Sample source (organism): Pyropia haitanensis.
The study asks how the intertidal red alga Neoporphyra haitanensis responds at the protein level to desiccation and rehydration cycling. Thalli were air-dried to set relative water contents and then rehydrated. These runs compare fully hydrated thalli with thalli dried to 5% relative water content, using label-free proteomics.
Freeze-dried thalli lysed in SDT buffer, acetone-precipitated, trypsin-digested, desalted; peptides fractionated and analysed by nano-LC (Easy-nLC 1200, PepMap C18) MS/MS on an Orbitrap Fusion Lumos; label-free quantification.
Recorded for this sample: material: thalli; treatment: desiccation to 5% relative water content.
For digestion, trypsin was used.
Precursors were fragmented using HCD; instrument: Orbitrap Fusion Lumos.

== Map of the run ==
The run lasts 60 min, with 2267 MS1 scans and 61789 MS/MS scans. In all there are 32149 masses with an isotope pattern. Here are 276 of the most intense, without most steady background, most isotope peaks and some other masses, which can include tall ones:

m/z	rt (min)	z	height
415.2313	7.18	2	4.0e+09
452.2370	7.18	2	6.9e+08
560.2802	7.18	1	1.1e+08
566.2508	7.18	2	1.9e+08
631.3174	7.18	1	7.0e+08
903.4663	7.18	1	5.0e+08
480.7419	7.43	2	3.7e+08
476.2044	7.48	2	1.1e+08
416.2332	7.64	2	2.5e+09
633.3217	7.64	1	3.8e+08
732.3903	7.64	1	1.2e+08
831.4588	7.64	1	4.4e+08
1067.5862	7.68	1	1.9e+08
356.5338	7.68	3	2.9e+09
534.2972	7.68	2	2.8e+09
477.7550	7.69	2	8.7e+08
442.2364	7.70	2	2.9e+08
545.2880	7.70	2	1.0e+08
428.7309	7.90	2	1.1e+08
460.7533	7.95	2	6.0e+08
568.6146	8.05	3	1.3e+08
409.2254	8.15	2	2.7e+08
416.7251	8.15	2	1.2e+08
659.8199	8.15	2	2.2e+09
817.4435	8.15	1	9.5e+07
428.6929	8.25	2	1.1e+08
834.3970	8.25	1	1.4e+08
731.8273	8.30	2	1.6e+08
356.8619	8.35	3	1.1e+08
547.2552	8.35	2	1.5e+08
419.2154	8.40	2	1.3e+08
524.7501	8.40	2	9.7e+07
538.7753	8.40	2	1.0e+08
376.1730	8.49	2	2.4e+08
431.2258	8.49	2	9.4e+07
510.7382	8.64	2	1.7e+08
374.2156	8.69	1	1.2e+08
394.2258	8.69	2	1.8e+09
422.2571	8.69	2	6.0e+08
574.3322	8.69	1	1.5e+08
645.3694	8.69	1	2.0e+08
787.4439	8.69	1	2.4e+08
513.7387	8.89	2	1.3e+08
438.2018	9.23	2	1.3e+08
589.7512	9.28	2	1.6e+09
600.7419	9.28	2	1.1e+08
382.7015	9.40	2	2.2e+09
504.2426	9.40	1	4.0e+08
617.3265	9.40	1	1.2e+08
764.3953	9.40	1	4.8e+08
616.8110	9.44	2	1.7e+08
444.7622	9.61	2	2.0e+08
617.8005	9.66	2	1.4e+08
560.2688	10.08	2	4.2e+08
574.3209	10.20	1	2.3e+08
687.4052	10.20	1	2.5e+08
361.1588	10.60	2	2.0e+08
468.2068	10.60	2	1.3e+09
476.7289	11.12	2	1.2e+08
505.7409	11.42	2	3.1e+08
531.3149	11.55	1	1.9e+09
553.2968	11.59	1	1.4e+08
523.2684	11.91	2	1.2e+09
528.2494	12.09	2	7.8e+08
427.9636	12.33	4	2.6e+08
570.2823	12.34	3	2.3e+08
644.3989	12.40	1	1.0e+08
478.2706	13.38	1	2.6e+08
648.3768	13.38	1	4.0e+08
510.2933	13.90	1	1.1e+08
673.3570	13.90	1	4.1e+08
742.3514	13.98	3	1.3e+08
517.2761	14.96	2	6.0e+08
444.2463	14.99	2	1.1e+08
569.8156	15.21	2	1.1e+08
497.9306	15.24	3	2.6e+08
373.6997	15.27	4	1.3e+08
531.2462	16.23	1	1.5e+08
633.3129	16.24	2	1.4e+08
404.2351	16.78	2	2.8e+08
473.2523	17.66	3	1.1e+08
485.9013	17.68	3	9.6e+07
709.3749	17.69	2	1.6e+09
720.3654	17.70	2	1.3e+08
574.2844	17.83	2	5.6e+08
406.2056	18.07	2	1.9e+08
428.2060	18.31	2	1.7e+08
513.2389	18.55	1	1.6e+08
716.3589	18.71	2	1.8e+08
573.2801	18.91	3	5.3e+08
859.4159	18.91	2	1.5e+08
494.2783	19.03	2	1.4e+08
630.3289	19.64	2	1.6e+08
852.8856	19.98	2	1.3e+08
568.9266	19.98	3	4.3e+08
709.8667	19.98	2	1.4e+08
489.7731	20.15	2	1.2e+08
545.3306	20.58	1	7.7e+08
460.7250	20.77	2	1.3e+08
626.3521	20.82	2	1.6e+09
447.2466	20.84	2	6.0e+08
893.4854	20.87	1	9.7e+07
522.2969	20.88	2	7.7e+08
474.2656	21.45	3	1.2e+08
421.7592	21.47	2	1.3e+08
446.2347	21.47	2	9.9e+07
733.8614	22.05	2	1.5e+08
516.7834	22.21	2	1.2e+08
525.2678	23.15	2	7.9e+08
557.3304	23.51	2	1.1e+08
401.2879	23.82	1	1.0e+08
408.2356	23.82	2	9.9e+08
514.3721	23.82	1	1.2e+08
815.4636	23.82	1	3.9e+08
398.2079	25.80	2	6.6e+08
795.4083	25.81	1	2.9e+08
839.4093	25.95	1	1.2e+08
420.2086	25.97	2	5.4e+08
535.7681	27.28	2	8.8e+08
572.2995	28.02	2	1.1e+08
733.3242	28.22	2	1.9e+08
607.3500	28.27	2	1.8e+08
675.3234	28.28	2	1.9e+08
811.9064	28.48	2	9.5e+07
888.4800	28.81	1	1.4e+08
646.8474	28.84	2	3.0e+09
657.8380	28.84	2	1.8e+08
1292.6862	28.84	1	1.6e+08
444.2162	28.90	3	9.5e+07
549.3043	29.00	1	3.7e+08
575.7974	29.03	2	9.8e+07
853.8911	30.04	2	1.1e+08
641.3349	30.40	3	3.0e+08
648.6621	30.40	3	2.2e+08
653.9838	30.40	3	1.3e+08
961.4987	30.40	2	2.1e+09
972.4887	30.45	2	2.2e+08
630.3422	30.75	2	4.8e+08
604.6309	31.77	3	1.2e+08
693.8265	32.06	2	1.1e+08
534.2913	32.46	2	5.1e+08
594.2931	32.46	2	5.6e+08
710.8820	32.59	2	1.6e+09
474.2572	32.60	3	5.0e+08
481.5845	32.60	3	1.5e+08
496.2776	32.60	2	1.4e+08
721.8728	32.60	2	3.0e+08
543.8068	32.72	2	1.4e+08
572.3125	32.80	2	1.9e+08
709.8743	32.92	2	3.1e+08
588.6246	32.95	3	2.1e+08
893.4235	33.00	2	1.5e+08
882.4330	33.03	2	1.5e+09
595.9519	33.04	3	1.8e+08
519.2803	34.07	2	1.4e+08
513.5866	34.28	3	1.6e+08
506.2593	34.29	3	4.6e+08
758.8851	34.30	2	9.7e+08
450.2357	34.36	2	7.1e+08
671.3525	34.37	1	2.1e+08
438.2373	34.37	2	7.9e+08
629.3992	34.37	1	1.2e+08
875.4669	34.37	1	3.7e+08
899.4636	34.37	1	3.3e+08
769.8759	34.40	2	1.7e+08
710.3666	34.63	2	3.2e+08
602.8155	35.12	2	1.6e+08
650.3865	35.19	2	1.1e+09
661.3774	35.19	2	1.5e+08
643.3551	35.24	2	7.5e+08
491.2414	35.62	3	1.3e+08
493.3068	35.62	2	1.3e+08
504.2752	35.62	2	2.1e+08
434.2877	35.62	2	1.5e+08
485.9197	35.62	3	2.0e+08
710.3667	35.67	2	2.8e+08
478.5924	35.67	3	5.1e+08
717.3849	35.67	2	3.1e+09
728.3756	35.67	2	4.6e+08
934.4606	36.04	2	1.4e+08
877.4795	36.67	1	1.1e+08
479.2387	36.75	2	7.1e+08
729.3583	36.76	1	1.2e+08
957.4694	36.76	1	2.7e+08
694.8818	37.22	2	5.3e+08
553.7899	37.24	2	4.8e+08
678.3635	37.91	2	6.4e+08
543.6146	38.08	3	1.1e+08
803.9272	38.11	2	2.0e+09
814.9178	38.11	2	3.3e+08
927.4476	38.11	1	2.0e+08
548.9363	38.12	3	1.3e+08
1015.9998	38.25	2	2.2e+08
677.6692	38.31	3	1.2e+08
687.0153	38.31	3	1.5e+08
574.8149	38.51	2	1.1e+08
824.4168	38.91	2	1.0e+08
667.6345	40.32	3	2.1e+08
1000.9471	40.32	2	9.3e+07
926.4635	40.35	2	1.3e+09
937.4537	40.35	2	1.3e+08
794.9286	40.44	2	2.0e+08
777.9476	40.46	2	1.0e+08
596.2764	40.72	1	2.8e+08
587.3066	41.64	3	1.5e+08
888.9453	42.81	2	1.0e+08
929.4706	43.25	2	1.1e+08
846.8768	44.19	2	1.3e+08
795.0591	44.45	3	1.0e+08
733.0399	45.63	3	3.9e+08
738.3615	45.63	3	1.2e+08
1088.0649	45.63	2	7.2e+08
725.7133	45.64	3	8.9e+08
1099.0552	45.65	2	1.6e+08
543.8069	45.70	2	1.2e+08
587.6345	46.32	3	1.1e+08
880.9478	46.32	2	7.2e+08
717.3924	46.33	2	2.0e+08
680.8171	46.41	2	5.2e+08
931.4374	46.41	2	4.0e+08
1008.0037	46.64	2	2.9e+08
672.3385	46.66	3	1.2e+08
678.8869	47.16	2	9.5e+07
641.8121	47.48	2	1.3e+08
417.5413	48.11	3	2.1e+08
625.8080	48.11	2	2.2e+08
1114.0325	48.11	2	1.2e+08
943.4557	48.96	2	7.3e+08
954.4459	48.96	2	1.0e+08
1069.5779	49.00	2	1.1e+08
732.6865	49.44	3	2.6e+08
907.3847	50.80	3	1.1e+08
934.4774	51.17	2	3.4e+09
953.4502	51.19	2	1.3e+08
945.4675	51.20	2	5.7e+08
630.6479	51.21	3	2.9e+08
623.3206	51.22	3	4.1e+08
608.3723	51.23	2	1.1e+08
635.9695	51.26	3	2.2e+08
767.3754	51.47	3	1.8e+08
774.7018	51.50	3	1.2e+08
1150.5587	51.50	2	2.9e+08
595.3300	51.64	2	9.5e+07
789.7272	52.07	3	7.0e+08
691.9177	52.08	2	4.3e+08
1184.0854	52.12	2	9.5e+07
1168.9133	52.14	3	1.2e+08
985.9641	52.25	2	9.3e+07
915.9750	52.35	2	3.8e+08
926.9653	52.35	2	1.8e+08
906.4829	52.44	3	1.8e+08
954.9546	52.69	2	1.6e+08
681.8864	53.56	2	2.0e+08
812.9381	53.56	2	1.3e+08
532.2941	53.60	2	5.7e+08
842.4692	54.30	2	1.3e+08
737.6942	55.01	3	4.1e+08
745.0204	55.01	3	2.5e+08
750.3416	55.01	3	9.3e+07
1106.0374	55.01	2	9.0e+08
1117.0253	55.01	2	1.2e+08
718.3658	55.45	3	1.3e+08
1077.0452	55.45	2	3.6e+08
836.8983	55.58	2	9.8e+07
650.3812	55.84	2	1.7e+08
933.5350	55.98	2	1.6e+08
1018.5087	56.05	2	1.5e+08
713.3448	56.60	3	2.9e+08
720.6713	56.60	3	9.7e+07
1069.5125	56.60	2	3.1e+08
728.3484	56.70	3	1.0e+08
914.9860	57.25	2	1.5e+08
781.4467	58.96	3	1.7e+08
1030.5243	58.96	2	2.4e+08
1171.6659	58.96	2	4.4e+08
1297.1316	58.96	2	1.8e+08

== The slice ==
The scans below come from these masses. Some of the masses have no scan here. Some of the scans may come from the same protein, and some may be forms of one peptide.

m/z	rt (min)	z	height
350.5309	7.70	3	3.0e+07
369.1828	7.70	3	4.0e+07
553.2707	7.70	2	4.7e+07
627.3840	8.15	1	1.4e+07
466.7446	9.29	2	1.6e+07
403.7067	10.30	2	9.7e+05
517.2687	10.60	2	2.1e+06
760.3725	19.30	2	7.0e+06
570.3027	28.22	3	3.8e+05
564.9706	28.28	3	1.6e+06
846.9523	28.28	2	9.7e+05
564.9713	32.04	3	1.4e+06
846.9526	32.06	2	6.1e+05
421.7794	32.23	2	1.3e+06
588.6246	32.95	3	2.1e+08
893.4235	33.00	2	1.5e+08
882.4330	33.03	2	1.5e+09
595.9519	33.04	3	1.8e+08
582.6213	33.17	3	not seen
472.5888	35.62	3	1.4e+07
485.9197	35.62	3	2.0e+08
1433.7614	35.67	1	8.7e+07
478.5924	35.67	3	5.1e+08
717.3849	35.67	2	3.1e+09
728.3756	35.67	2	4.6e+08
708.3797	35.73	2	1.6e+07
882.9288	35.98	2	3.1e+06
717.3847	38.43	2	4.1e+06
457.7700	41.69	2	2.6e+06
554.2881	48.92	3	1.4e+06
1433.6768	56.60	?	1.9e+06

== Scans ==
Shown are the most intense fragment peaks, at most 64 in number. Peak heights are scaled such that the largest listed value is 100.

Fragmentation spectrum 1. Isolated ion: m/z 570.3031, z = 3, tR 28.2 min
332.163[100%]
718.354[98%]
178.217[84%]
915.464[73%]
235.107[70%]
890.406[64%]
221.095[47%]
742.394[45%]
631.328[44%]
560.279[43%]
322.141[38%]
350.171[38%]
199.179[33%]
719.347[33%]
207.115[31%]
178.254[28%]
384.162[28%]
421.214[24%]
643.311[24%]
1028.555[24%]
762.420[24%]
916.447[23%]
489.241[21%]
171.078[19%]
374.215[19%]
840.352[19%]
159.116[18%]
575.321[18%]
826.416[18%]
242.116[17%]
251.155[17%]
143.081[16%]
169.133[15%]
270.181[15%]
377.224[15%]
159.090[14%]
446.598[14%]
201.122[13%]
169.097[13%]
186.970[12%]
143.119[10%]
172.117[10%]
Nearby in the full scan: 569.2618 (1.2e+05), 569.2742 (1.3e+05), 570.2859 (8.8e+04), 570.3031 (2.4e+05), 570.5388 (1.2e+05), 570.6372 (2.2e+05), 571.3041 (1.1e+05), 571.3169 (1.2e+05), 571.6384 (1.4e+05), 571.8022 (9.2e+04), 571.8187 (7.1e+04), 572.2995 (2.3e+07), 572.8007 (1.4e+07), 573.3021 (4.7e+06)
Suggested sequence: M(+15.99)KSVITTTISAADAAGR (0.90)
Protein: R-phycoerythrin alpha chain (cpeA, O20206, Pyropia yezoensis)
Fragment ions:
- y4, 374.215
- y5, 489.241
- y6, 560.279
- b5, 575.321
- y8, 718.354
- y10-NH3, 915.464

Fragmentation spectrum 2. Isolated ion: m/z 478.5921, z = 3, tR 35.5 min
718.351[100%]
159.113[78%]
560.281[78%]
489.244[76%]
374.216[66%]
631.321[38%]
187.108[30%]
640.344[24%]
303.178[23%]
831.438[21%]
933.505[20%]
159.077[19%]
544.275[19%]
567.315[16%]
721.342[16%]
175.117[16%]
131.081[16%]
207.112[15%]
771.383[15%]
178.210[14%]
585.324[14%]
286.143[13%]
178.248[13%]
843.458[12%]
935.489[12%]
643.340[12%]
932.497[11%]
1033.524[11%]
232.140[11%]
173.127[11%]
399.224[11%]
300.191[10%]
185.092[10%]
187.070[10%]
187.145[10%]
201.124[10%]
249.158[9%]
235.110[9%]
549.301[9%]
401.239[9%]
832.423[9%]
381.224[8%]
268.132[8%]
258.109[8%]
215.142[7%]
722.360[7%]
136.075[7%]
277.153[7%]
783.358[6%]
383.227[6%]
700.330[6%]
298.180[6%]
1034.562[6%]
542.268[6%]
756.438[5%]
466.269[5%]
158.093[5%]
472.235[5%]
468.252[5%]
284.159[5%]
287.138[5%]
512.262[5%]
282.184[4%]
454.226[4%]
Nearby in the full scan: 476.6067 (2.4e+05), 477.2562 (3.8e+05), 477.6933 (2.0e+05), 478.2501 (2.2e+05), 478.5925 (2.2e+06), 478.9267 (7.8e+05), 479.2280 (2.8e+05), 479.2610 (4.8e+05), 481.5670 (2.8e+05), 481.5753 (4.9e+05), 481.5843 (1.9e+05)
Against scan 1, the neutral mass is about 275.13 Da lighter. Shared peaks include scan 1's y4, y5, y6 and y8. Shifted by that mass: that scan's b5 to 300.191 (b3 here).
Suggested sequence: SVITTTISAADAAGR (0.99)
Protein: R-phycoerythrin alpha chain (cpeA, O20206, Pyropia yezoensis)
Fragment ions:
- internal SA-CO, 131.081
- y1-NH3, 158.093
- internal SA, 159.077
- a2, 159.113
- internal IS-CO, 173.127
- y1, 175.117
- internal AD, 187.070
- b2, 187.108
- internal IT-CO, 187.145
- internal IS, 201.124
- internal IT, 215.142
- y2, 232.140
- internal AAD, 258.109
- b3-H2O, 282.184
- b3, 300.191
- y3, 303.178
- y4, 374.216
- b4-H2O, 383.227
- b4, 401.239
- y5, 489.244
- y6-H2O, 542.268
- y6, 560.281
- b6-H2O, 585.324
- y7, 631.321
- y8-H2O, 700.330
- y8, 718.351
- y9, 831.438
- y10, 932.497
- y11, 1033.524

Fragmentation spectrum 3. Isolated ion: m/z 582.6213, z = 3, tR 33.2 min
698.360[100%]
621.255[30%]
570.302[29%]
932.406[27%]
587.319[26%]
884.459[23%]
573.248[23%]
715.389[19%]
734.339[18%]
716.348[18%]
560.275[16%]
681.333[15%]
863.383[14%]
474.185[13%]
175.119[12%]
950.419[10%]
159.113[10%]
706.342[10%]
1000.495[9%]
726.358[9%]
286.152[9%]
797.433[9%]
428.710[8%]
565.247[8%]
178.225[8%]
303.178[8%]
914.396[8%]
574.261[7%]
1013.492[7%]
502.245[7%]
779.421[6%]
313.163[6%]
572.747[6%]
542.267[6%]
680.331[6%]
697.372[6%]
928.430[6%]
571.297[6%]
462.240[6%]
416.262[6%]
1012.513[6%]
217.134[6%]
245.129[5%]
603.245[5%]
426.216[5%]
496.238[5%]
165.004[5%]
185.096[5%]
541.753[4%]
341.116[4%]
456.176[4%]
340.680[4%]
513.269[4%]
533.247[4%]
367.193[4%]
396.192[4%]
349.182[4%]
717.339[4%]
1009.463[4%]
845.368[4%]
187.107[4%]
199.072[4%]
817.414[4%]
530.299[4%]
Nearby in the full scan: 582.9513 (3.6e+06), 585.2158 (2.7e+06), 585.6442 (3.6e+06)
Suggested sequence: FPSSSDLES(-18.01)VQGNIQR (0.70); alternatively FPSSSDLE(-18.01)SVQGNIQR (0.15)
The doubt is over which residue is modified.
Protein: R-phycoerythrin alpha chain (cpeA, O20206, Pyropia yezoensis)
Fragment ions for the leading candidate:
- y1, 175.119
- internal ES(-18.01), 199.072
- a2, 217.134
- b2, 245.129
- y2-NH3, 286.152
- y2, 303.178
- y3, 416.262
- internal PSSSD, 474.185
- y4-NH3, 513.269
- y4, 530.299
- y5-NH3, 570.302
- y5, 587.319
- b6-H2O, 603.245
- b6, 621.255
- y6-NH3, 698.360
- a7, 706.342
- y6, 715.389
- b7, 734.339
- y7-NH3, 797.433
- b8-H2O, 845.368
- b8, 863.383
- b9-H2O, 914.396
- b9, 932.406
- y9, 1012.513

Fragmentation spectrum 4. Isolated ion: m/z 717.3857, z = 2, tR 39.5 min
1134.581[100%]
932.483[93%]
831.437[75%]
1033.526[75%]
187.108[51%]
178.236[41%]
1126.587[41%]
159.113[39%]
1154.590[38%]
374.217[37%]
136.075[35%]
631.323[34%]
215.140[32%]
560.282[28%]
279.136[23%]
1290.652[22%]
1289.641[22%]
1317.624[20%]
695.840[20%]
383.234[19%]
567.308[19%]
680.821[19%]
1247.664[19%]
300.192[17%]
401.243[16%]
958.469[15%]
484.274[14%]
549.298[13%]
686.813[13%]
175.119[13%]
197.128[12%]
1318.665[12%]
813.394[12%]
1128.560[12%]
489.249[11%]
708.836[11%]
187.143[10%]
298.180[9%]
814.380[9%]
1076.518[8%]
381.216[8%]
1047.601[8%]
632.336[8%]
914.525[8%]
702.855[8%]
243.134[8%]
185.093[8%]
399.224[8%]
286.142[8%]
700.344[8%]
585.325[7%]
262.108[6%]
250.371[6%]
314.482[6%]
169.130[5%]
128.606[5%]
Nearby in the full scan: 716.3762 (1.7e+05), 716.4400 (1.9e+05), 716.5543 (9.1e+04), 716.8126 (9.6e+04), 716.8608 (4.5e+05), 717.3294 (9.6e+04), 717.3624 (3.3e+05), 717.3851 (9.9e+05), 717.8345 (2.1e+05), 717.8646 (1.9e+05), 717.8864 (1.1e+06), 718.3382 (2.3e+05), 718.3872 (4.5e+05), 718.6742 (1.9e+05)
Same neutral mass as scan 2, in a different charge state, but 4 min later. Recurring here: scan 2's y1, y4, y5, y6, y7, y9, y10 and y11.
Suggested sequence: SVITTTISAADAAGR (0.99)
Protein: R-phycoerythrin alpha chain (cpeA, O20206, Pyropia yezoensis)
Fragment ions:
- a2, 159.113
- y1, 175.119
- b2, 187.108
- internal IT-CO, 187.143
- internal IT-H2O, 197.128
- internal IT, 215.140
- b3, 300.192
- y4, 374.217
- b4-H2O, 383.234
- b4, 401.243
- b5-H2O, 484.274
- y5, 489.249
- y6, 560.282
- b6-H2O, 585.325
- y7, 631.323
- y8-H2O, 700.344
- y9, 831.437
- y10, 932.483
- y11, 1033.526
- y12, 1134.581
- y13, 1247.664

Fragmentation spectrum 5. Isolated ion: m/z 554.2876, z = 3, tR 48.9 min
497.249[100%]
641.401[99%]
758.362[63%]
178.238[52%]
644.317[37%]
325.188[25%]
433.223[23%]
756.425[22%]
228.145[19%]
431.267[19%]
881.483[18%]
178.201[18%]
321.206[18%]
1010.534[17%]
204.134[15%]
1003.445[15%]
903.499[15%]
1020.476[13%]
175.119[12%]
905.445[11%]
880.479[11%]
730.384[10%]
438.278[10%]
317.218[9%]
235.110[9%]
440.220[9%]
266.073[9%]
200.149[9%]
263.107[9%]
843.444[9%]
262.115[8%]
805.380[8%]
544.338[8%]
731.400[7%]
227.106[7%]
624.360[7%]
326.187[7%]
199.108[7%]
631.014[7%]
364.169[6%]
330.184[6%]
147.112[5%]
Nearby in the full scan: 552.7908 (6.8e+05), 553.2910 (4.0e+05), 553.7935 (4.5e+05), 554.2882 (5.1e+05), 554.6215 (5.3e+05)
Suggested sequence: RAPGDFNFDPLNLGK (0.99)
Protein: Uncharacterized protein (I4F81_009187, A0ACC3C8Q6, Pyropia yezoensis)
Fragment ions:
- y1, 147.112
- a2, 200.149
- y2, 204.134
- b2, 228.145
- y3, 317.218
- y6(2+), 321.206
- internal PLN, 325.188
- y4, 431.267
- b5, 497.249
- y5, 544.338
- y6-NH3, 624.360
- y6, 641.401
- b6, 644.317
- y7, 756.425
- b7, 758.362
- y8, 903.499
- b9-NH3, 1003.445

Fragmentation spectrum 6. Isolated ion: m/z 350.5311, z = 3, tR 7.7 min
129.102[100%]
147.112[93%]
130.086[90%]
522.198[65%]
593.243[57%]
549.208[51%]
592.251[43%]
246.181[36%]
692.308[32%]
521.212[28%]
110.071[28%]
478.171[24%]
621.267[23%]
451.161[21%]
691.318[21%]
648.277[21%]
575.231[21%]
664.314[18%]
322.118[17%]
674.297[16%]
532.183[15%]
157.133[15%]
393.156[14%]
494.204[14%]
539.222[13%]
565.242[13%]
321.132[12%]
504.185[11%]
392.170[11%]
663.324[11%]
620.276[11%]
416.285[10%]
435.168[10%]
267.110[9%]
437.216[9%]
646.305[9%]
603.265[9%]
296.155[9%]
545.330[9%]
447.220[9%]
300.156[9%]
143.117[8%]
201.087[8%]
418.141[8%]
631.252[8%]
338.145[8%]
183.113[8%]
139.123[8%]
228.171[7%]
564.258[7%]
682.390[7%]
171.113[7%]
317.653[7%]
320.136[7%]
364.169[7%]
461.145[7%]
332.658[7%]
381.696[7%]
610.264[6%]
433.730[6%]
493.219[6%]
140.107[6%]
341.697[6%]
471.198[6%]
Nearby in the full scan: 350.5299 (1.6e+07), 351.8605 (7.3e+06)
Suggested sequence: LAS(-18.01)NHEAVVK (0.85)
Protein: R-phycoerythrin alpha chain (cpeA, O20206, Pyropia yezoensis)
Fragment ions:
- H immonium, 110.071
- y1-H2O, 129.102
- y1-NH3, 130.086
- y1, 147.112
- a2, 157.133
- y2-H2O, 228.171
- y2, 246.181
- internal EAV, 300.156
- b6(2+), 317.653
- internal HEA-H2O, 320.136
- internal S(-18.01)NH, 321.132
- internal HEA, 338.145
- y6(2+), 341.697
- internal AS(-18.01)NH, 392.170
- y4, 416.285
- internal HEAV, 437.216
- y5, 545.330
- y6, 682.390

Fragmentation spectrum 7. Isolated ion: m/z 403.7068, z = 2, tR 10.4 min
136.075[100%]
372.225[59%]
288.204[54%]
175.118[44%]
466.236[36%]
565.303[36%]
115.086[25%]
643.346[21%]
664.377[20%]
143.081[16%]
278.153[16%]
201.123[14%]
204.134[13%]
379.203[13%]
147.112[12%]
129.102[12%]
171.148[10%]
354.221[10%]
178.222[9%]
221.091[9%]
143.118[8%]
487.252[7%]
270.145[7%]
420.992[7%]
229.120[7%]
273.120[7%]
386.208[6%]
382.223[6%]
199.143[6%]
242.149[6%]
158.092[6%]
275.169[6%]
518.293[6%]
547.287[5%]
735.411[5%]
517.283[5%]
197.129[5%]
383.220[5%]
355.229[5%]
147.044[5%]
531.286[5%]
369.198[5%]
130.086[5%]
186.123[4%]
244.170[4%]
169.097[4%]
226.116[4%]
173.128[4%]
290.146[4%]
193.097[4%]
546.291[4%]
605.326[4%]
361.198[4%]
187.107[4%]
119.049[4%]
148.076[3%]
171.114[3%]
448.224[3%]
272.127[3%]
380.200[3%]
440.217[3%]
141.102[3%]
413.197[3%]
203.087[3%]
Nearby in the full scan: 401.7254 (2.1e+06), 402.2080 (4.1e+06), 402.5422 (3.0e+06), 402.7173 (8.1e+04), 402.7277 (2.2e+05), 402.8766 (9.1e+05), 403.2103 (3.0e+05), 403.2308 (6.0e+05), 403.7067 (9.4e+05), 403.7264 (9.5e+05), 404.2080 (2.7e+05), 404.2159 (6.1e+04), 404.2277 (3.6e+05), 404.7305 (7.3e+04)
Suggested sequence: YGVDPAGK (0.99)
Protein: Uncharacterized protein (I4F81_002518, A0ACC3BRA3, Pyropia yezoensis)
Fragment ions:
- y1-H2O, 129.102
- y1-NH3, 130.086
- Y immonium, 136.075
- y1, 147.112
- y2-H2O, 186.123
- y2-NH3, 187.107
- a2, 193.097
- y2, 204.134
- b2, 221.091
- internal PAG, 226.116
- y3, 275.169
- y4, 372.225
- y5, 487.252
- y7, 643.346

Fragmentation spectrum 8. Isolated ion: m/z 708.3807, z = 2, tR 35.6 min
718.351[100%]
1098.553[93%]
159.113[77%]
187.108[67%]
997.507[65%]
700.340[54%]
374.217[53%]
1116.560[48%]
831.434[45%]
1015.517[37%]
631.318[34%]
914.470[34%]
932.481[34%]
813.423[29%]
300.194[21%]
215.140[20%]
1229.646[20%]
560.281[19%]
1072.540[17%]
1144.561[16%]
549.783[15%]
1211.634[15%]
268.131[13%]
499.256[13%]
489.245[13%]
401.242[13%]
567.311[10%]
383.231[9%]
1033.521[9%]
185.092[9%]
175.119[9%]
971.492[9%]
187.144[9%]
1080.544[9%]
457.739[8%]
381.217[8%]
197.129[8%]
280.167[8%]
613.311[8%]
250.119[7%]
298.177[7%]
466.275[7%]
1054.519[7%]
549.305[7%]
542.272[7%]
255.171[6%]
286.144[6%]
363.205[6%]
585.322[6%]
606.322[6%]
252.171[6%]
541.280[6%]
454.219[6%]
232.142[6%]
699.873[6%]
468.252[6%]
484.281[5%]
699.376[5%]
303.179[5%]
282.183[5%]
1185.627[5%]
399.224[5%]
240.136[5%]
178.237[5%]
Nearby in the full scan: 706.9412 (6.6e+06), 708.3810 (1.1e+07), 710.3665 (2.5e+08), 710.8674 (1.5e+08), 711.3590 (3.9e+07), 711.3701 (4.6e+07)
Compared with scan 2, the neutral mass is about 18.01 Da lighter. Recurring here: that scan's y3, y4, y5, y6, y7, y8, y9 and y10. Shifted by that mass: that scan's y11 to 1015.517.
Suggested sequence: SVITT(-18.01)TISAADAAGR (0.55); alternatively SVITTT(-18.01)ISAADAAGR (0.35)
The doubt is over which residue is modified.
Protein: R-phycoerythrin alpha chain (cpeA, O20206, Pyropia yezoensis)
Fragment ions for the leading candidate:
- a2, 159.113
- y1, 175.119
- internal TT(-18.01), 185.092
- b2, 187.108
- internal IT-CO, 187.144
- internal IT-H2O, 197.129
- internal IT, 215.140
- y2, 232.142
- internal ITT(-18.01)-H2O, 280.167
- b3-H2O, 282.183
- internal ITT(-18.01), 298.177
- b3, 300.194
- y3, 303.179
- y4, 374.217
- b4-H2O, 383.231
- internal ITT(-18.01)T, 399.224
- b4, 401.242
- y10-H2O(2+), 457.739
- b5-H2O, 466.275
- b5, 484.281
- y5, 489.245
- y11-H2O(2+), 499.256
- y6-H2O, 542.272
- y12-H2O(2+), 549.783
- y6, 560.281
- b6-H2O, 567.311
- b6, 585.322
- y13-H2O(2+), 606.322
- y7-H2O, 613.311
- y7, 631.318
- parent-H2O(2+), 699.376
- parent-NH3(2+), 699.873
- y8-H2O, 700.340
- y8, 718.351
- y9-H2O, 813.423
- y9, 831.434
- y10-H2O, 914.470
- y10, 932.481
- y11-H2O, 997.507
- y11, 1015.517
- y12-H2O, 1098.553
- y12, 1116.560
- y13-H2O, 1211.634
- y13, 1229.646

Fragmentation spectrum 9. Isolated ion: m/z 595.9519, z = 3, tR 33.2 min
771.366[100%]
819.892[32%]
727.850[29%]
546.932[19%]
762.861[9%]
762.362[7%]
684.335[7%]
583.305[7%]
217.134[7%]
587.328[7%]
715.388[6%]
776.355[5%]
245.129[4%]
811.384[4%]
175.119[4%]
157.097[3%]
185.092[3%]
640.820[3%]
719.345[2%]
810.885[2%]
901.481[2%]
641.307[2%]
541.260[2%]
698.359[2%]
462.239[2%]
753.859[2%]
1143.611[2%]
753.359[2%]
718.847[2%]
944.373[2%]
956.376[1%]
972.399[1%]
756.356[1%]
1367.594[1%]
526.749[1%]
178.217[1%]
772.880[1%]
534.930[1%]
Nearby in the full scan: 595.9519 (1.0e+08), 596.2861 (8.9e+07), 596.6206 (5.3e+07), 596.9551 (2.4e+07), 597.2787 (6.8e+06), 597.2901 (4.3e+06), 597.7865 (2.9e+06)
Suggested sequence: FPSSSDLESVQGNIQR + a sodium ion in place of a proton (+21.982 Da) (site open) (0.90)
Protein: R-phycoerythrin alpha chain (cpeA, O20206, Pyropia yezoensis)
Fragment ions:
- internal PS-CO, 157.097
- y1, 175.119
- internal PS, 185.092
- a2, 217.134
- b2, 245.129
- y15(3+), 546.932
- y10(2+), 583.305
- y5, 587.328
- y11(2+), 640.820
- y12(2+), 684.335
- y6-NH3, 698.359
- y6, 715.388
- y13-H2O(2+), 718.847
- y13-NH3(2+), 719.345
- y13(2+), 727.850
- y14-H2O(2+), 762.362
- y14-NH3(2+), 762.861
- y14(2+), 771.366
- y15-H2O(2+), 810.885
- y15-NH3(2+), 811.384
- y15(2+), 819.892
- y8, 901.481
- b9, 972.399

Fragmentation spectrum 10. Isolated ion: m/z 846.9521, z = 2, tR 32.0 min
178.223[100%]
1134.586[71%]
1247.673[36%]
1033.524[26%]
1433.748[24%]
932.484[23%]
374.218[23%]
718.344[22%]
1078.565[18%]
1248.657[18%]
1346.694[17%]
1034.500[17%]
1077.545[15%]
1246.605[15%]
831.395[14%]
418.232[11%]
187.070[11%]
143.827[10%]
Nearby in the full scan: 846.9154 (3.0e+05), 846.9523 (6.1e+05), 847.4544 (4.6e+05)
Compared with scan 4, this peptide measures about 259.13 Da heavier. The peaks in common include that scan's y4, y10, y11, y12 and y13.
Suggested sequence: MKSVITTTISAADAAGR (0.90)
Protein: R-phycoerythrin alpha chain (cpeA, O20206, Pyropia yezoensis)
Fragment ions:
- y4, 374.218
- y8, 718.344
- y10, 932.484
- y11, 1033.524
- y12, 1134.586
- y13, 1247.673
- y15, 1433.748

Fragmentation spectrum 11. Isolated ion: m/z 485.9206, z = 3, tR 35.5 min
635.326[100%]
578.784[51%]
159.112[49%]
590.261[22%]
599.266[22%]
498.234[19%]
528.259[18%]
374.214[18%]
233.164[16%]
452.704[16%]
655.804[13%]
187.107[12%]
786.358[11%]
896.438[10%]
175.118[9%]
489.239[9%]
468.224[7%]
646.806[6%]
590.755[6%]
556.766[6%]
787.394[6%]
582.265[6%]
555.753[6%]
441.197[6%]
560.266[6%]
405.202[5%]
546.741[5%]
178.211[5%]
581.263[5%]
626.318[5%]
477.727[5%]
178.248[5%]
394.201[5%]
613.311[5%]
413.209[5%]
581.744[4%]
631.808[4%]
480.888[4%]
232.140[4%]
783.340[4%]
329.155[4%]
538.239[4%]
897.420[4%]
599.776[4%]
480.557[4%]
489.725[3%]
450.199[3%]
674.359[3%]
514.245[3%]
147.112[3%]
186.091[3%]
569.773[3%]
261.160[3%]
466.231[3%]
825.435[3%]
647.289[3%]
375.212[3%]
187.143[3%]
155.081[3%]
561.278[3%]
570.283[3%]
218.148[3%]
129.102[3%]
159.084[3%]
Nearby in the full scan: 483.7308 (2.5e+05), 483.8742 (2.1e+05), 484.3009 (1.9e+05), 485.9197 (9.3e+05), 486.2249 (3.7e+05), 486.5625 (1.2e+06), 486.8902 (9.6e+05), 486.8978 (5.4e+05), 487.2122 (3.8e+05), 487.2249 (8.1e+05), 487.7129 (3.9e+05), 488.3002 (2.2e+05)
Compared with scan 4, this peptide measures about 21.98 Da heavier. Shared peaks include that scan's b2, y1 and y4. Shifted by that mass: scan 4's y6 to 582.265.
Suggested sequence: SVITTTISAADAAGR with a sodium ion in place of a proton (+21.982 Da); the site is not settled (0.90)
Protein: R-phycoerythrin alpha chain (cpeA, O20206, Pyropia yezoensis)
Fragment ions:
- a2, 159.112
- y1, 175.118
- b2, 187.107
- y2, 232.140
- y4, 374.214
- y10(2+), 477.727
- y11(2+), 528.259
- y12-H2O(2+), 569.773
- y12(2+), 578.784
- y6, 582.265
- y13-H2O(2+), 626.318
- y13(2+), 635.326

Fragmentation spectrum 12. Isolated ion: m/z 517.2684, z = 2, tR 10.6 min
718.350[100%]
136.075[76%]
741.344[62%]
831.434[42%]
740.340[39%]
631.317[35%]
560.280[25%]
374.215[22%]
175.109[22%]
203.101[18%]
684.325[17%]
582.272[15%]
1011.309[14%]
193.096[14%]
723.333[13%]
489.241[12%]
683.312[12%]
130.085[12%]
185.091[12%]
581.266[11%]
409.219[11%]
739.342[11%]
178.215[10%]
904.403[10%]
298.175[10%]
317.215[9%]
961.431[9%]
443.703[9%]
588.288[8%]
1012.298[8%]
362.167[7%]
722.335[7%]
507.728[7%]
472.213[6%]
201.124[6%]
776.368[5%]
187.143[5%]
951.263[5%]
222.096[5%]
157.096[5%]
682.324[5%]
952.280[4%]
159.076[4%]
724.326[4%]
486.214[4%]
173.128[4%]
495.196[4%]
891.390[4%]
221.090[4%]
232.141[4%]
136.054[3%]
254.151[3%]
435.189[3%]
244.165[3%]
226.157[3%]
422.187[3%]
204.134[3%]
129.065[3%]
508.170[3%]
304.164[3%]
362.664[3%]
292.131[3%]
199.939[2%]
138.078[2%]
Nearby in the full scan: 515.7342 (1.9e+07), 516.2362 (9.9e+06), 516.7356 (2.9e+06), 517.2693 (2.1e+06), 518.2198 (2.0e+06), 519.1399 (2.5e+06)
Compared with scan 2, this peptide measures about 400.23 Da lighter. The peaks in common include that scan's y2, y4, y5, y6, y7, y8 and y9.
Suggested sequence: TTISAADAAGR (0.99)
Protein: R-phycoerythrin alpha chain (cpeA, O20206, Pyropia yezoensis)
Fragment ions:
- a2, 175.109
- b2-H2O, 185.091
- b2, 203.101
- y2, 232.141
- b3-H2O, 298.175
- y4, 374.215
- y5-NH3, 472.213
- y5, 489.241
- y6, 560.280
- y7, 631.317
- y8, 718.350
- y9, 831.434

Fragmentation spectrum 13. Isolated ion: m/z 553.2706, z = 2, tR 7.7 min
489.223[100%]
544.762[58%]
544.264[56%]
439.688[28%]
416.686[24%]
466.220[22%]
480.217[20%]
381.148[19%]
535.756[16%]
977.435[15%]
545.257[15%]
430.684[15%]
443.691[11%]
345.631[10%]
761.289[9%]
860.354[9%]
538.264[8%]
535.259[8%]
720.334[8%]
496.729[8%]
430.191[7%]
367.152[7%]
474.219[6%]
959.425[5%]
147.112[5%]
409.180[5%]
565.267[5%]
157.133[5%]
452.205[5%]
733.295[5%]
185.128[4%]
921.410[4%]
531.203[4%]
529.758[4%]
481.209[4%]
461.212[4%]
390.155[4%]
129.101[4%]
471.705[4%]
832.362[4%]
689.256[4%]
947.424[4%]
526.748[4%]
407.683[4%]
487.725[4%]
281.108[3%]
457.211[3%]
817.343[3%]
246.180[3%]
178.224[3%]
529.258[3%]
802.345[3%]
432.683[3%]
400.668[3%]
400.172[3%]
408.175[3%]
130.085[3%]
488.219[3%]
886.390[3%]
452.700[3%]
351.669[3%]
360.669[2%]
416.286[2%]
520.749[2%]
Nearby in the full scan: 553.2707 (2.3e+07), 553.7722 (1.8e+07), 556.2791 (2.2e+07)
Compared with scan 6, this peptide measures about 55.96 Da heavier. Shared peaks include scan 6's y1, y2 and y4. Moved by the same mass, divided by the ion's charge: that scan's b6(2+) to 345.631.
Suggested sequence: LASNHEAVVK with a calcium ion in place of two protons (+37.947 Da); the site is not settled (0.90)
Protein: R-phycoerythrin alpha chain (cpeA, O20206, Pyropia yezoensis)
Fragment ions:
- y1-H2O, 129.101
- y1-NH3, 130.085
- y1, 147.112
- a2, 157.133
- b2, 185.128
- y2, 246.180
- b6(2+), 345.631
- y6-H2O(2+), 351.669
- y6(2+), 360.669
- b7(2+), 381.148
- y7-NH3(2+), 409.180
- y4, 416.286
- b8(2+), 430.684
- y8-H2O(2+), 452.205
- y8-NH3(2+), 452.700
- y8(2+), 461.212
- b9-NH3(2+), 471.705
- b9(2+), 480.217
- y9-H2O(2+), 487.725
- y9-NH3(2+), 488.219
- y9(2+), 496.729
- parent-H2O(2+), 544.264
- parent-NH3(2+), 544.762
- y5-H2O, 565.267
- y6, 720.334
- a7, 733.295
- b7, 761.289
- y7-NH3, 817.343
- a8, 832.362
- b8, 860.354
- y8, 921.410
- b9, 959.425

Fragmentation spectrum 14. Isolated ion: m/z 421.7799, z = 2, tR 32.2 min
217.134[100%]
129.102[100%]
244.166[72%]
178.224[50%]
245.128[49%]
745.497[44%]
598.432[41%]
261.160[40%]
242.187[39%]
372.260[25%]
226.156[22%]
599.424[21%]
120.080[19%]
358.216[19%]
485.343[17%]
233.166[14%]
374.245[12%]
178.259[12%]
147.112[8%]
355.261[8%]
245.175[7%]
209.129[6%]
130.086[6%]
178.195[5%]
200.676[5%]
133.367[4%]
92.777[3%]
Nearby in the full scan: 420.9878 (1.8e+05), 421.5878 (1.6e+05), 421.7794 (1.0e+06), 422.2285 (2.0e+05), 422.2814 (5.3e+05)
Suggested sequence: PFLLKPK (0.99)
Protein: Uncharacterized protein (I4F81_009187, A0ACC3C8Q6, Pyropia yezoensis)
Fragment ions:
- F immonium, 120.080
- y1-H2O, 129.102
- y1-NH3, 130.086
- y1, 147.112
- a2, 217.134
- y2-H2O, 226.156
- internal FL-CO, 233.166
- internal LK, 242.187
- y2, 244.166
- b2, 245.128
- internal FL, 261.160
- b3, 358.216
- y3, 372.260
- internal FLL, 374.245
- y4, 485.343
- y5, 598.432
- y6, 745.497

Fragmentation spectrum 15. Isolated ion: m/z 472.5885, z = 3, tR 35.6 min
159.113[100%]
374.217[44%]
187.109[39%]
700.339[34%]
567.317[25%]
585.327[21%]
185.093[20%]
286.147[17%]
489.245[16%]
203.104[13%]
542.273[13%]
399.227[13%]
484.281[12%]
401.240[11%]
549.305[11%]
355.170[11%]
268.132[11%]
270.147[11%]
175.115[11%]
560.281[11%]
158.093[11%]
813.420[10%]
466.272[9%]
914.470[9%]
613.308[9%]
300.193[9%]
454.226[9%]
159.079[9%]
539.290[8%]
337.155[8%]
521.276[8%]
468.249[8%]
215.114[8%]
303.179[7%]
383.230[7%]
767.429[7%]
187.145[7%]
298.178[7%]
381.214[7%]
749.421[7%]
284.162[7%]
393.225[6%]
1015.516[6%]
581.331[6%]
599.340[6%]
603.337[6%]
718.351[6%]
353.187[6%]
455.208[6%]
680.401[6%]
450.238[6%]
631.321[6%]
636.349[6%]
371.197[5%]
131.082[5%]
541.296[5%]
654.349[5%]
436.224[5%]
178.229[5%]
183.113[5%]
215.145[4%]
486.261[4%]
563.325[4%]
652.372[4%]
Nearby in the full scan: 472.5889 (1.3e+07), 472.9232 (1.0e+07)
Suggested sequence: SVITTT(-18.01)ISAADAAGR (0.50); alternatively SVITT(-18.01)TISAADAAGR (0.20); alternatively SVITTTIS(-18.01)AADAAGR (0.15)
The doubt is over which residue is modified.
Protein: R-phycoerythrin alpha chain (cpeA, O20206, Pyropia yezoensis)
Fragment ions for the leading candidate:
- internal SA-CO, 131.082
- y1-NH3, 158.093
- internal SA, 159.079
- a2, 159.113
- internal TT(-18.01), 185.093
- b2, 187.109
- internal TT, 203.104
- y2-NH3, 215.114
- internal T(-18.01)IS, 284.162
- internal TT(-18.01)I, 298.178
- b3, 300.193
- y3, 303.179
- y4, 374.217
- b4-H2O, 383.230
- internal ITTT(-18.01), 399.227
- b4, 401.240
- b5-H2O, 484.281
- y5, 489.245
- y6-H2O, 542.273
- y6, 560.281
- b6-H2O, 567.317
- b6, 585.327
- y7-H2O, 613.308
- y7, 631.321
- b7-H2O, 680.401
- y8-H2O, 700.339
- y8, 718.351
- b8-H2O, 767.429
- y9-H2O, 813.420
- y10, 914.470
- y11, 1015.516

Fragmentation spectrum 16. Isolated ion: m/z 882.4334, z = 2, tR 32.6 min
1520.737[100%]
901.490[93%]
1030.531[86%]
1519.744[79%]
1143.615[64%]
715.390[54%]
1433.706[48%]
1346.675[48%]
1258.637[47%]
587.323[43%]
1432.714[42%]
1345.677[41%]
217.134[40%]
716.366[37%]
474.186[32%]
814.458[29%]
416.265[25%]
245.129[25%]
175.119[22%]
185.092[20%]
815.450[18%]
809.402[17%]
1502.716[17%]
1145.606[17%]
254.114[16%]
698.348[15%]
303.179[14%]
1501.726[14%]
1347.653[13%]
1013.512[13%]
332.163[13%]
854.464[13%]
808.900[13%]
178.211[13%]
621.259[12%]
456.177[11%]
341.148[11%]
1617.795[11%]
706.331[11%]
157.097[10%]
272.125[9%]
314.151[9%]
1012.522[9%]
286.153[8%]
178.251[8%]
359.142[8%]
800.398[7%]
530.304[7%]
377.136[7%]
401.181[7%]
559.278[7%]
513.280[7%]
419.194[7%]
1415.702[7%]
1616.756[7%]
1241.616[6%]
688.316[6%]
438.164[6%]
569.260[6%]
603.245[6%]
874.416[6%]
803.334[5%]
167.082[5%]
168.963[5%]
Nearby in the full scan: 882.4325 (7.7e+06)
Against scan 9, the neutral mass is about 21.98 Da lighter. Shared peaks include that scan's b2, y1, y5, y6 and y8. Moved by the same mass, divided by the ion's charge: that scan's y15(2+) to 808.900.
Suggested sequence: FPSSSDLESVQGNIQR (0.99)
Protein: R-phycoerythrin alpha chain (cpeA, O20206, Pyropia yezoensis)
Fragment ions:
- internal PS-CO, 157.097
- internal PS-H2O, 167.082
- y1, 175.119
- internal PS, 185.092
- a2, 217.134
- b2, 245.129
- internal PSS-H2O, 254.114
- internal PSS, 272.125
- y2-NH3, 286.153
- y2, 303.179
- b3-H2O, 314.151
- b3, 332.163
- b4-H2O, 401.181
- y3, 416.265
- b4, 419.194
- internal PSSSD, 474.186
- y4-NH3, 513.280
- y4, 530.304
- y5, 587.323
- b6-H2O, 603.245
- b6, 621.259
- y6, 715.390
- y15-NH3(2+), 800.398
- y15(2+), 808.900
- y15(2+) isotope, 809.402
- y7, 814.458
- y8, 901.490
- y9-H2O, 1012.522
- y9-NH3, 1013.512
- y9, 1030.531
- y10, 1143.615
- y11-NH3, 1241.616
- y11, 1258.637
- y12, 1345.677
- y12 isotope, 1346.675
- y13-NH3, 1415.702
- y13, 1432.714
- y13 isotope, 1433.706
- y14-H2O, 1501.726
- y14-NH3, 1502.716
- y14, 1519.744
- y14 isotope, 1520.737

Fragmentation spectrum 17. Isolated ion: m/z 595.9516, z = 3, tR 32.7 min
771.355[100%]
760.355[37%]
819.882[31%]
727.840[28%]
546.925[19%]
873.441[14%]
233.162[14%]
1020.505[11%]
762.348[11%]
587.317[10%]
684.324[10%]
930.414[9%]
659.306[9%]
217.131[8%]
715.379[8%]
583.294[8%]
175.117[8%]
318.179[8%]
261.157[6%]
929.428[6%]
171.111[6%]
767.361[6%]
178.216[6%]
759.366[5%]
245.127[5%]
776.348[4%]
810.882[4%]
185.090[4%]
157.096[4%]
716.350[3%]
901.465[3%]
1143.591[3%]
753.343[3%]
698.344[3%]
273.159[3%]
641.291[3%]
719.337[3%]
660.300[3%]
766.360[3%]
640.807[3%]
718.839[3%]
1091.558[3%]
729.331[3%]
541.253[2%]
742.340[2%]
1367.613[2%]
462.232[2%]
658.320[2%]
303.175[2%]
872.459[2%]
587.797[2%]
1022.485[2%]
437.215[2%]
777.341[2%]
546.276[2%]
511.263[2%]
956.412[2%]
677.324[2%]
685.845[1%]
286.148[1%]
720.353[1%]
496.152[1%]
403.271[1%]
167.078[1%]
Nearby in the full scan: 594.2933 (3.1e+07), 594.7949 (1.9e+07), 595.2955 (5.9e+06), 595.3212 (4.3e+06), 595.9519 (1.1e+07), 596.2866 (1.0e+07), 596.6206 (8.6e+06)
Same precursor as scan 9. The peaks in common include that scan's y6, y10(2+), y11(2+), y12(2+), y13(2+), y14(2+), y15(2+) and y15(3+).
Suggested sequence: FPSSSDLESVQGNIQR plus a sodium ion in place of a proton (+21.982 Da), site not determined (0.90)
Protein: R-phycoerythrin alpha chain (cpeA, O20206, Pyropia yezoensis)
Fragment ions:
- internal PS-CO, 157.096
- y1, 175.117
- internal PS, 185.090
- a2, 217.131
- b2, 245.127
- y2-NH3, 286.148
- y2, 303.175
- y15(3+), 546.925
- y10(2+), 583.294
- y5, 587.317
- y11(2+), 640.807
- y12(2+), 684.324
- y6, 715.379
- y13-H2O(2+), 718.839
- y13-H2O(2+) isotope, 719.337
- y13(2+), 727.840
- y14-H2O(2+), 762.348
- y14(2+), 771.355
- y15-H2O(2+), 810.882
- y15(2+), 819.882

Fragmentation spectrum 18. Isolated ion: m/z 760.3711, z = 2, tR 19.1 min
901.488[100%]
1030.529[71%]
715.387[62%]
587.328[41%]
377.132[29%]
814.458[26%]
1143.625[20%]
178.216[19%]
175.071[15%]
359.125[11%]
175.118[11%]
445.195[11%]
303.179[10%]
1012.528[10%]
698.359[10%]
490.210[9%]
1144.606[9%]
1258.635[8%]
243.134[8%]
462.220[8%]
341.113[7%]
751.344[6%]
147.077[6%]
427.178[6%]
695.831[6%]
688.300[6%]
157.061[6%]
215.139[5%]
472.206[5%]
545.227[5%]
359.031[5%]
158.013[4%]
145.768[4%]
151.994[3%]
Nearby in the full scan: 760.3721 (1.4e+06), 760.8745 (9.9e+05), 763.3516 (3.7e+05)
Relative to scan 16, the neutral mass is about 244.12 Da lighter. Shared peaks include that scan's y2, y5, y6, y7, y8, y9, y10 and y11. Shifted by that mass: that scan's b4 to 175.071 (b2 here), b6 to 377.132 (b4 here).
Suggested sequence: SSSDLESVQGNIQR (0.99)
Protein: R-phycoerythrin alpha chain (cpeA, O20206, Pyropia yezoensis)
Fragment ions:
- a2, 147.077
- b2-H2O, 157.061
- b2, 175.071
- y1, 175.118
- internal LE-CO, 215.139
- internal LE, 243.134
- y2, 303.179
- b4-H2O, 359.125
- b4, 377.132
- internal SDLE, 445.195
- a5, 462.220
- b5-H2O, 472.206
- b5, 490.210
- y5, 587.328
- y6-NH3, 698.359
- y6, 715.387
- y7, 814.458
- y8, 901.488
- y9-H2O, 1012.528
- y9, 1030.529
- y10, 1143.625
- y11, 1258.635

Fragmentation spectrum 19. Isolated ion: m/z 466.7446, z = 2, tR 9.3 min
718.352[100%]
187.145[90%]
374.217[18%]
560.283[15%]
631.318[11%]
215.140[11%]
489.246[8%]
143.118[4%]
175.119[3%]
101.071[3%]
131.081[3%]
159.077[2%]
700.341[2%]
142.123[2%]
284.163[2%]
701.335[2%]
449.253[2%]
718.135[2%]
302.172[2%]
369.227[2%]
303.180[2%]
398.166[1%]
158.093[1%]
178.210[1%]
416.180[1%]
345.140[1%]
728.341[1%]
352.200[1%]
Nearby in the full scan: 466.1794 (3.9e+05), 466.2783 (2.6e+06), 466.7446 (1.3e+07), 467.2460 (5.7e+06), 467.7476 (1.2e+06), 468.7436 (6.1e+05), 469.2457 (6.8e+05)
Against scan 12, this peptide measures about 101.05 Da lighter. The peaks in common include that scan's y4, y5, y6, y7 and y8.
Suggested sequence: TISAADAAGR (0.99)
Protein: R-phycoerythrin alpha chain (cpeA, O20206, Pyropia yezoensis)
Fragment ions:
- internal SA-CO, 131.081
- y1-NH3, 158.093
- internal SA, 159.077
- y1, 175.119
- a2, 187.145
- b2, 215.140
- b3-H2O, 284.163
- b3, 302.172
- y3, 303.180
- internal SAAD, 345.140
- y4, 374.217
- y5, 489.246
- y6, 560.283
- y7, 631.318
- y8-H2O, 700.341
- y8, 718.352

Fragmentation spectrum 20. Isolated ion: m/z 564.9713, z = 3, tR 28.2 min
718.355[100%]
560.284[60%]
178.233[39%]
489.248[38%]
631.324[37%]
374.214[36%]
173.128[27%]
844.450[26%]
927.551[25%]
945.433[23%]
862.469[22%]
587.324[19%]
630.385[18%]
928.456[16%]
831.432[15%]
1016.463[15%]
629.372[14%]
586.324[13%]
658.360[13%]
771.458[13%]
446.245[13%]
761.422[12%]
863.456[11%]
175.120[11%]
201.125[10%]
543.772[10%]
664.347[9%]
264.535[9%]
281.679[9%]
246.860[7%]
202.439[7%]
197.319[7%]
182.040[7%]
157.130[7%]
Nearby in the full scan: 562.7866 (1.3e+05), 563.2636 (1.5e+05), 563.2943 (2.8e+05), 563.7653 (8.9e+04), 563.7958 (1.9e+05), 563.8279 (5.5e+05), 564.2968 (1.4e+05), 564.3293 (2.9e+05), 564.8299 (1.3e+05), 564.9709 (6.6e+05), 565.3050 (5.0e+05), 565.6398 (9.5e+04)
Compared with scan 1, the neutral mass is about 16.00 Da lighter. Recurring here: that scan's y4, y5, y6 and y8.
Suggested sequence: MKSVITTTISAADAAGR (0.99)
Protein: R-phycoerythrin alpha chain (cpeA, O20206, Pyropia yezoensis)
Fragment ions:
- internal IS-CO, 173.128
- y1, 175.120
- internal IS, 201.125
- y4, 374.214
- b4, 446.245
- y5, 489.248
- y6, 560.284
- y7, 631.324
- y8, 718.355
- b7, 761.422
- y9, 831.432
- b8-H2O, 844.450
- b8, 862.469

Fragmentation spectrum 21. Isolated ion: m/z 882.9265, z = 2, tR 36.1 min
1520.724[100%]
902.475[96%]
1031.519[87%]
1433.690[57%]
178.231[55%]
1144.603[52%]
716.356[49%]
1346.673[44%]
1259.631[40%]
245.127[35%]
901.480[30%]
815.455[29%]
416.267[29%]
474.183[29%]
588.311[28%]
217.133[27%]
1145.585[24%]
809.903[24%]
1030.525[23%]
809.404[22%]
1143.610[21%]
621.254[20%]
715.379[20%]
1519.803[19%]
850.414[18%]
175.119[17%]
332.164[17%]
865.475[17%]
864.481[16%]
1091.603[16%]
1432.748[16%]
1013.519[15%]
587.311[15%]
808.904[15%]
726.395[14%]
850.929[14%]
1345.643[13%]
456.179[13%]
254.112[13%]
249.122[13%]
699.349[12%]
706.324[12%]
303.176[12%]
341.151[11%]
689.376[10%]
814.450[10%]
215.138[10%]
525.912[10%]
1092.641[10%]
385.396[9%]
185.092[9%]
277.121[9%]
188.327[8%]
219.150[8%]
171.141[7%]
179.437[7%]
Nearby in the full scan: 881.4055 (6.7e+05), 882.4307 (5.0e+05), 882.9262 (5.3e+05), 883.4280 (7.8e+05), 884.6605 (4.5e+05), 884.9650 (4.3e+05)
Against scan 16, the neutral mass is about 0.99 Da heavier. The peaks in common include that scan's b2, b3, b6, y1, y2 and y3. Shifted by that mass: scan 16's y5 to 588.311, y8 to 902.475, y9 to 1031.519, y10 to 1144.603, y11 to 1259.631.
Suggested sequence: FPSSSDLESVQGN(+0.98)IQR (0.95)
Protein: R-phycoerythrin alpha chain (cpeA, O20206, Pyropia yezoensis)
Fragment ions:
- y1, 175.119
- internal PS, 185.092
- a2, 217.133
- b2, 245.127
- y2, 303.176
- b3, 332.164
- y3, 416.267
- internal PSSSD, 474.183
- y5, 588.311
- b6, 621.254
- y6-NH3, 699.349
- y15(2+), 809.404
- y15(2+) isotope, 809.903
- y8, 902.475
- y9-H2O, 1013.519
- y9, 1031.519
- y10, 1144.603
- y11, 1259.631
- y12, 1346.673
- y13, 1433.690
- y14, 1520.724

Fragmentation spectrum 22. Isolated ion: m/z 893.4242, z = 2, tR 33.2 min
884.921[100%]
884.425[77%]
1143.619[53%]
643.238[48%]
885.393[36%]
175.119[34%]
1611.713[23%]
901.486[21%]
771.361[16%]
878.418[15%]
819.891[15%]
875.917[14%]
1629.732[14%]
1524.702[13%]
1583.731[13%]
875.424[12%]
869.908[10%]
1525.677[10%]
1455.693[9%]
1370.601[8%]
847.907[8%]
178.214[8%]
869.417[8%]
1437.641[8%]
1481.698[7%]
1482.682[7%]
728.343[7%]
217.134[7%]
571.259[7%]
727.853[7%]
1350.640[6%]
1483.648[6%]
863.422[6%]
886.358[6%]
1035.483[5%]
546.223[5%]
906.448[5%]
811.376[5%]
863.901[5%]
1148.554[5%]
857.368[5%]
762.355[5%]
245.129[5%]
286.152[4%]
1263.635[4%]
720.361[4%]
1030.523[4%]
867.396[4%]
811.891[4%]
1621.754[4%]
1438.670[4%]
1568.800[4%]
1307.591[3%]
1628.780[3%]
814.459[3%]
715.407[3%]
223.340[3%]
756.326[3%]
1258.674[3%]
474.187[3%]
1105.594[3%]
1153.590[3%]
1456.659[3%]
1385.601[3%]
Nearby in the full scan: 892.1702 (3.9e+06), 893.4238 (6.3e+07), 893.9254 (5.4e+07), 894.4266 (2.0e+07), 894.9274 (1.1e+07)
Same neutral mass as scan 9, at another charge and at about the same time. A modification may sit on another residue here, which would move the fragments between the two sites. Recurring here: scan 9's b2, y1, y8, y13(2+), y14(2+) and y15(2+).
Suggested sequence: FPSSSDLESVQGNIQR with a sodium ion in place of a proton (+21.982 Da); the site is not settled (0.90)
Protein: R-phycoerythrin alpha chain (cpeA, O20206, Pyropia yezoensis)
Fragment ions:
- y1, 175.119
- a2, 217.134
- b2, 245.129
- y2-NH3, 286.152
- b6, 643.238
- y13(2+), 727.853
- b7, 756.326
- y14-H2O(2+), 762.355
- y14(2+), 771.361
- y15-NH3(2+), 811.376
- y7, 814.459
- y15(2+), 819.891
- parent-H2O(2+), 884.425
- parent-NH3(2+), 884.921
- y8, 901.486
- y9, 1030.523
- y10, 1143.619
- y12-NH3, 1350.640
- b13, 1370.601
- y13-NH3, 1437.641
- b14, 1483.648
- y14-NH3, 1524.702
- a15, 1583.731
- b15, 1611.713
- y15-NH3, 1621.754

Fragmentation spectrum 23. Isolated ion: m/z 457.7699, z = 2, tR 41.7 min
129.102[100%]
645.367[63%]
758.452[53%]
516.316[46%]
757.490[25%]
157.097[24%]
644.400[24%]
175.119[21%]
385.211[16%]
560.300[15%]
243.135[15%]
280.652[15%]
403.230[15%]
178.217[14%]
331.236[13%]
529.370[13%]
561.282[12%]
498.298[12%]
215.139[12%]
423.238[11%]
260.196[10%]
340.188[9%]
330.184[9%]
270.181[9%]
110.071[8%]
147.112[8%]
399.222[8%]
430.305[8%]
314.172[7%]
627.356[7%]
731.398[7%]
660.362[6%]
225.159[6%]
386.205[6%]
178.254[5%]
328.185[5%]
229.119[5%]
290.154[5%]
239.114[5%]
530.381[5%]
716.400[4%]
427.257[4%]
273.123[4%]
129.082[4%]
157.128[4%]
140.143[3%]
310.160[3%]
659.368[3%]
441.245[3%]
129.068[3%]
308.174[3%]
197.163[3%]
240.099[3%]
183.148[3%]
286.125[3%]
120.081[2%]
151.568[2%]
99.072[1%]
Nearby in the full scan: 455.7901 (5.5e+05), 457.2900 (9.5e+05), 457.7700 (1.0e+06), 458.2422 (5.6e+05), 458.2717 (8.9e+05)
Suggested sequence: GVIELLDR (0.95)
Protein: Uncharacterized protein (I4F81_002518, A0ACC3BRA3, Pyropia yezoensis)
Fragment ions:
- a2, 129.102
- b2, 157.097
- y1, 175.119
- internal IE-CO, 215.139
- internal LD, 229.119
- internal IE, 243.135
- b3, 270.181
- y2-NH3, 273.123
- y5-H2O(2+), 314.172
- y3-NH3, 386.205
- b4, 399.222
- y3, 403.230
- y4-H2O, 498.298
- y4, 516.316
- y5-H2O, 627.356
- y5, 645.367
- y6, 758.452

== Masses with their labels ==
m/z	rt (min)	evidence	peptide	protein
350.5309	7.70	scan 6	LAS(-18.01)NHEAVVK	cpeA
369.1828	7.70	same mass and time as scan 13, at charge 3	LASNHEAVVK and a calcium ion in place of two protons (+37.947 Da), position not fixed by the fragments	cpeA
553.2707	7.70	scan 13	LASNHEAVVK plus a calcium ion in place of two protons (+37.947 Da), site not determined	cpeA
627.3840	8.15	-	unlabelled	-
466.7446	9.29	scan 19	TISAADAAGR	cpeA
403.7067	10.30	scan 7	YGVDPAGK	Uncharacterized protein (A0ACC3BRA3)
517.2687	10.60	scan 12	TTISAADAAGR	cpeA
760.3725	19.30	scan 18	SSSDLESVQGNIQR	cpeA
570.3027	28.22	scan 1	M(+15.99)KSVITTTISAADAAGR	cpeA
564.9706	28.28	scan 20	MKSVITTTISAADAAGR	cpeA
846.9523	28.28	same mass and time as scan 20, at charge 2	MKSVITTTISAADAAGR	cpeA
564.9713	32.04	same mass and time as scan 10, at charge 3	MKSVITTTISAADAAGR	cpeA
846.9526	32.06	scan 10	MKSVITTTISAADAAGR	cpeA
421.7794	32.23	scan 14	PFLLKPK	Uncharacterized protein (A0ACC3C8Q6)
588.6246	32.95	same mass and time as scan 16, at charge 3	FPSSSDLESVQGNIQR	cpeA
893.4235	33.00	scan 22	FPSSSDLESVQGNIQR and a sodium ion in place of a proton (+21.982 Da), position not fixed by the fragments	cpeA
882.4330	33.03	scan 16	FPSSSDLESVQGNIQR	cpeA
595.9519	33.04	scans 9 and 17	FPSSSDLESVQGNIQR with a sodium ion in place of a proton (+21.982 Da) (unlocalised)	cpeA
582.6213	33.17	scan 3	FPSSSDLES(-18.01)VQGNIQR (site uncertain)	cpeA
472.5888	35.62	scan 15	SVITTT(-18.01)ISAADAAGR (site uncertain)	cpeA
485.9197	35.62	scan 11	SVITTTISAADAAGR + a sodium ion in place of a proton (+21.982 Da) (site open)	cpeA
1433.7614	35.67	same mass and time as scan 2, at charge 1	SVITTTISAADAAGR	cpeA
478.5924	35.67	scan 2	SVITTTISAADAAGR	cpeA
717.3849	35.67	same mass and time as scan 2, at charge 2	SVITTTISAADAAGR	cpeA
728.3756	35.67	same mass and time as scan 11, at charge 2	SVITTTISAADAAGR with a sodium ion in place of a proton (+21.982 Da); the site is not settled	cpeA
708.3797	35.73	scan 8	SVITT(-18.01)TISAADAAGR (site uncertain)	cpeA
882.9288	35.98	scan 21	FPSSSDLESVQGN(+0.98)IQR	cpeA
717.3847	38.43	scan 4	SVITTTISAADAAGR	cpeA
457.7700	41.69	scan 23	GVIELLDR	Uncharacterized protein (A0ACC3BRA3)
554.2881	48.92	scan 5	RAPGDFNFDPLNLGK	Uncharacterized protein (A0ACC3C8Q6)
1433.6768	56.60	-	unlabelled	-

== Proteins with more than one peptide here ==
- Scans 1, 2, 3, 4, 6, 8, 9, 10, 11, 12, 13, 15, 16, 17, 18, 19, 20, 21 and 22: 7 peptides of R-phycoerythrin alpha chain (cpeA, O20206, Pyropia yezoensis). These scans cover residues 1-33 and 44-53 of its 164 residues.
- Scans 5 and 14: 2 peptides of Uncharacterized protein (I4F81_009187, A0ACC3C8Q6, Pyropia yezoensis). These scans cover residues 48-54 and 154-168 of its 215 residues.
- Scans 7 and 23: 2 peptides of Uncharacterized protein (I4F81_002518, A0ACC3BRA3, Pyropia yezoensis). These scans cover residues 153-168 of its 300 residues.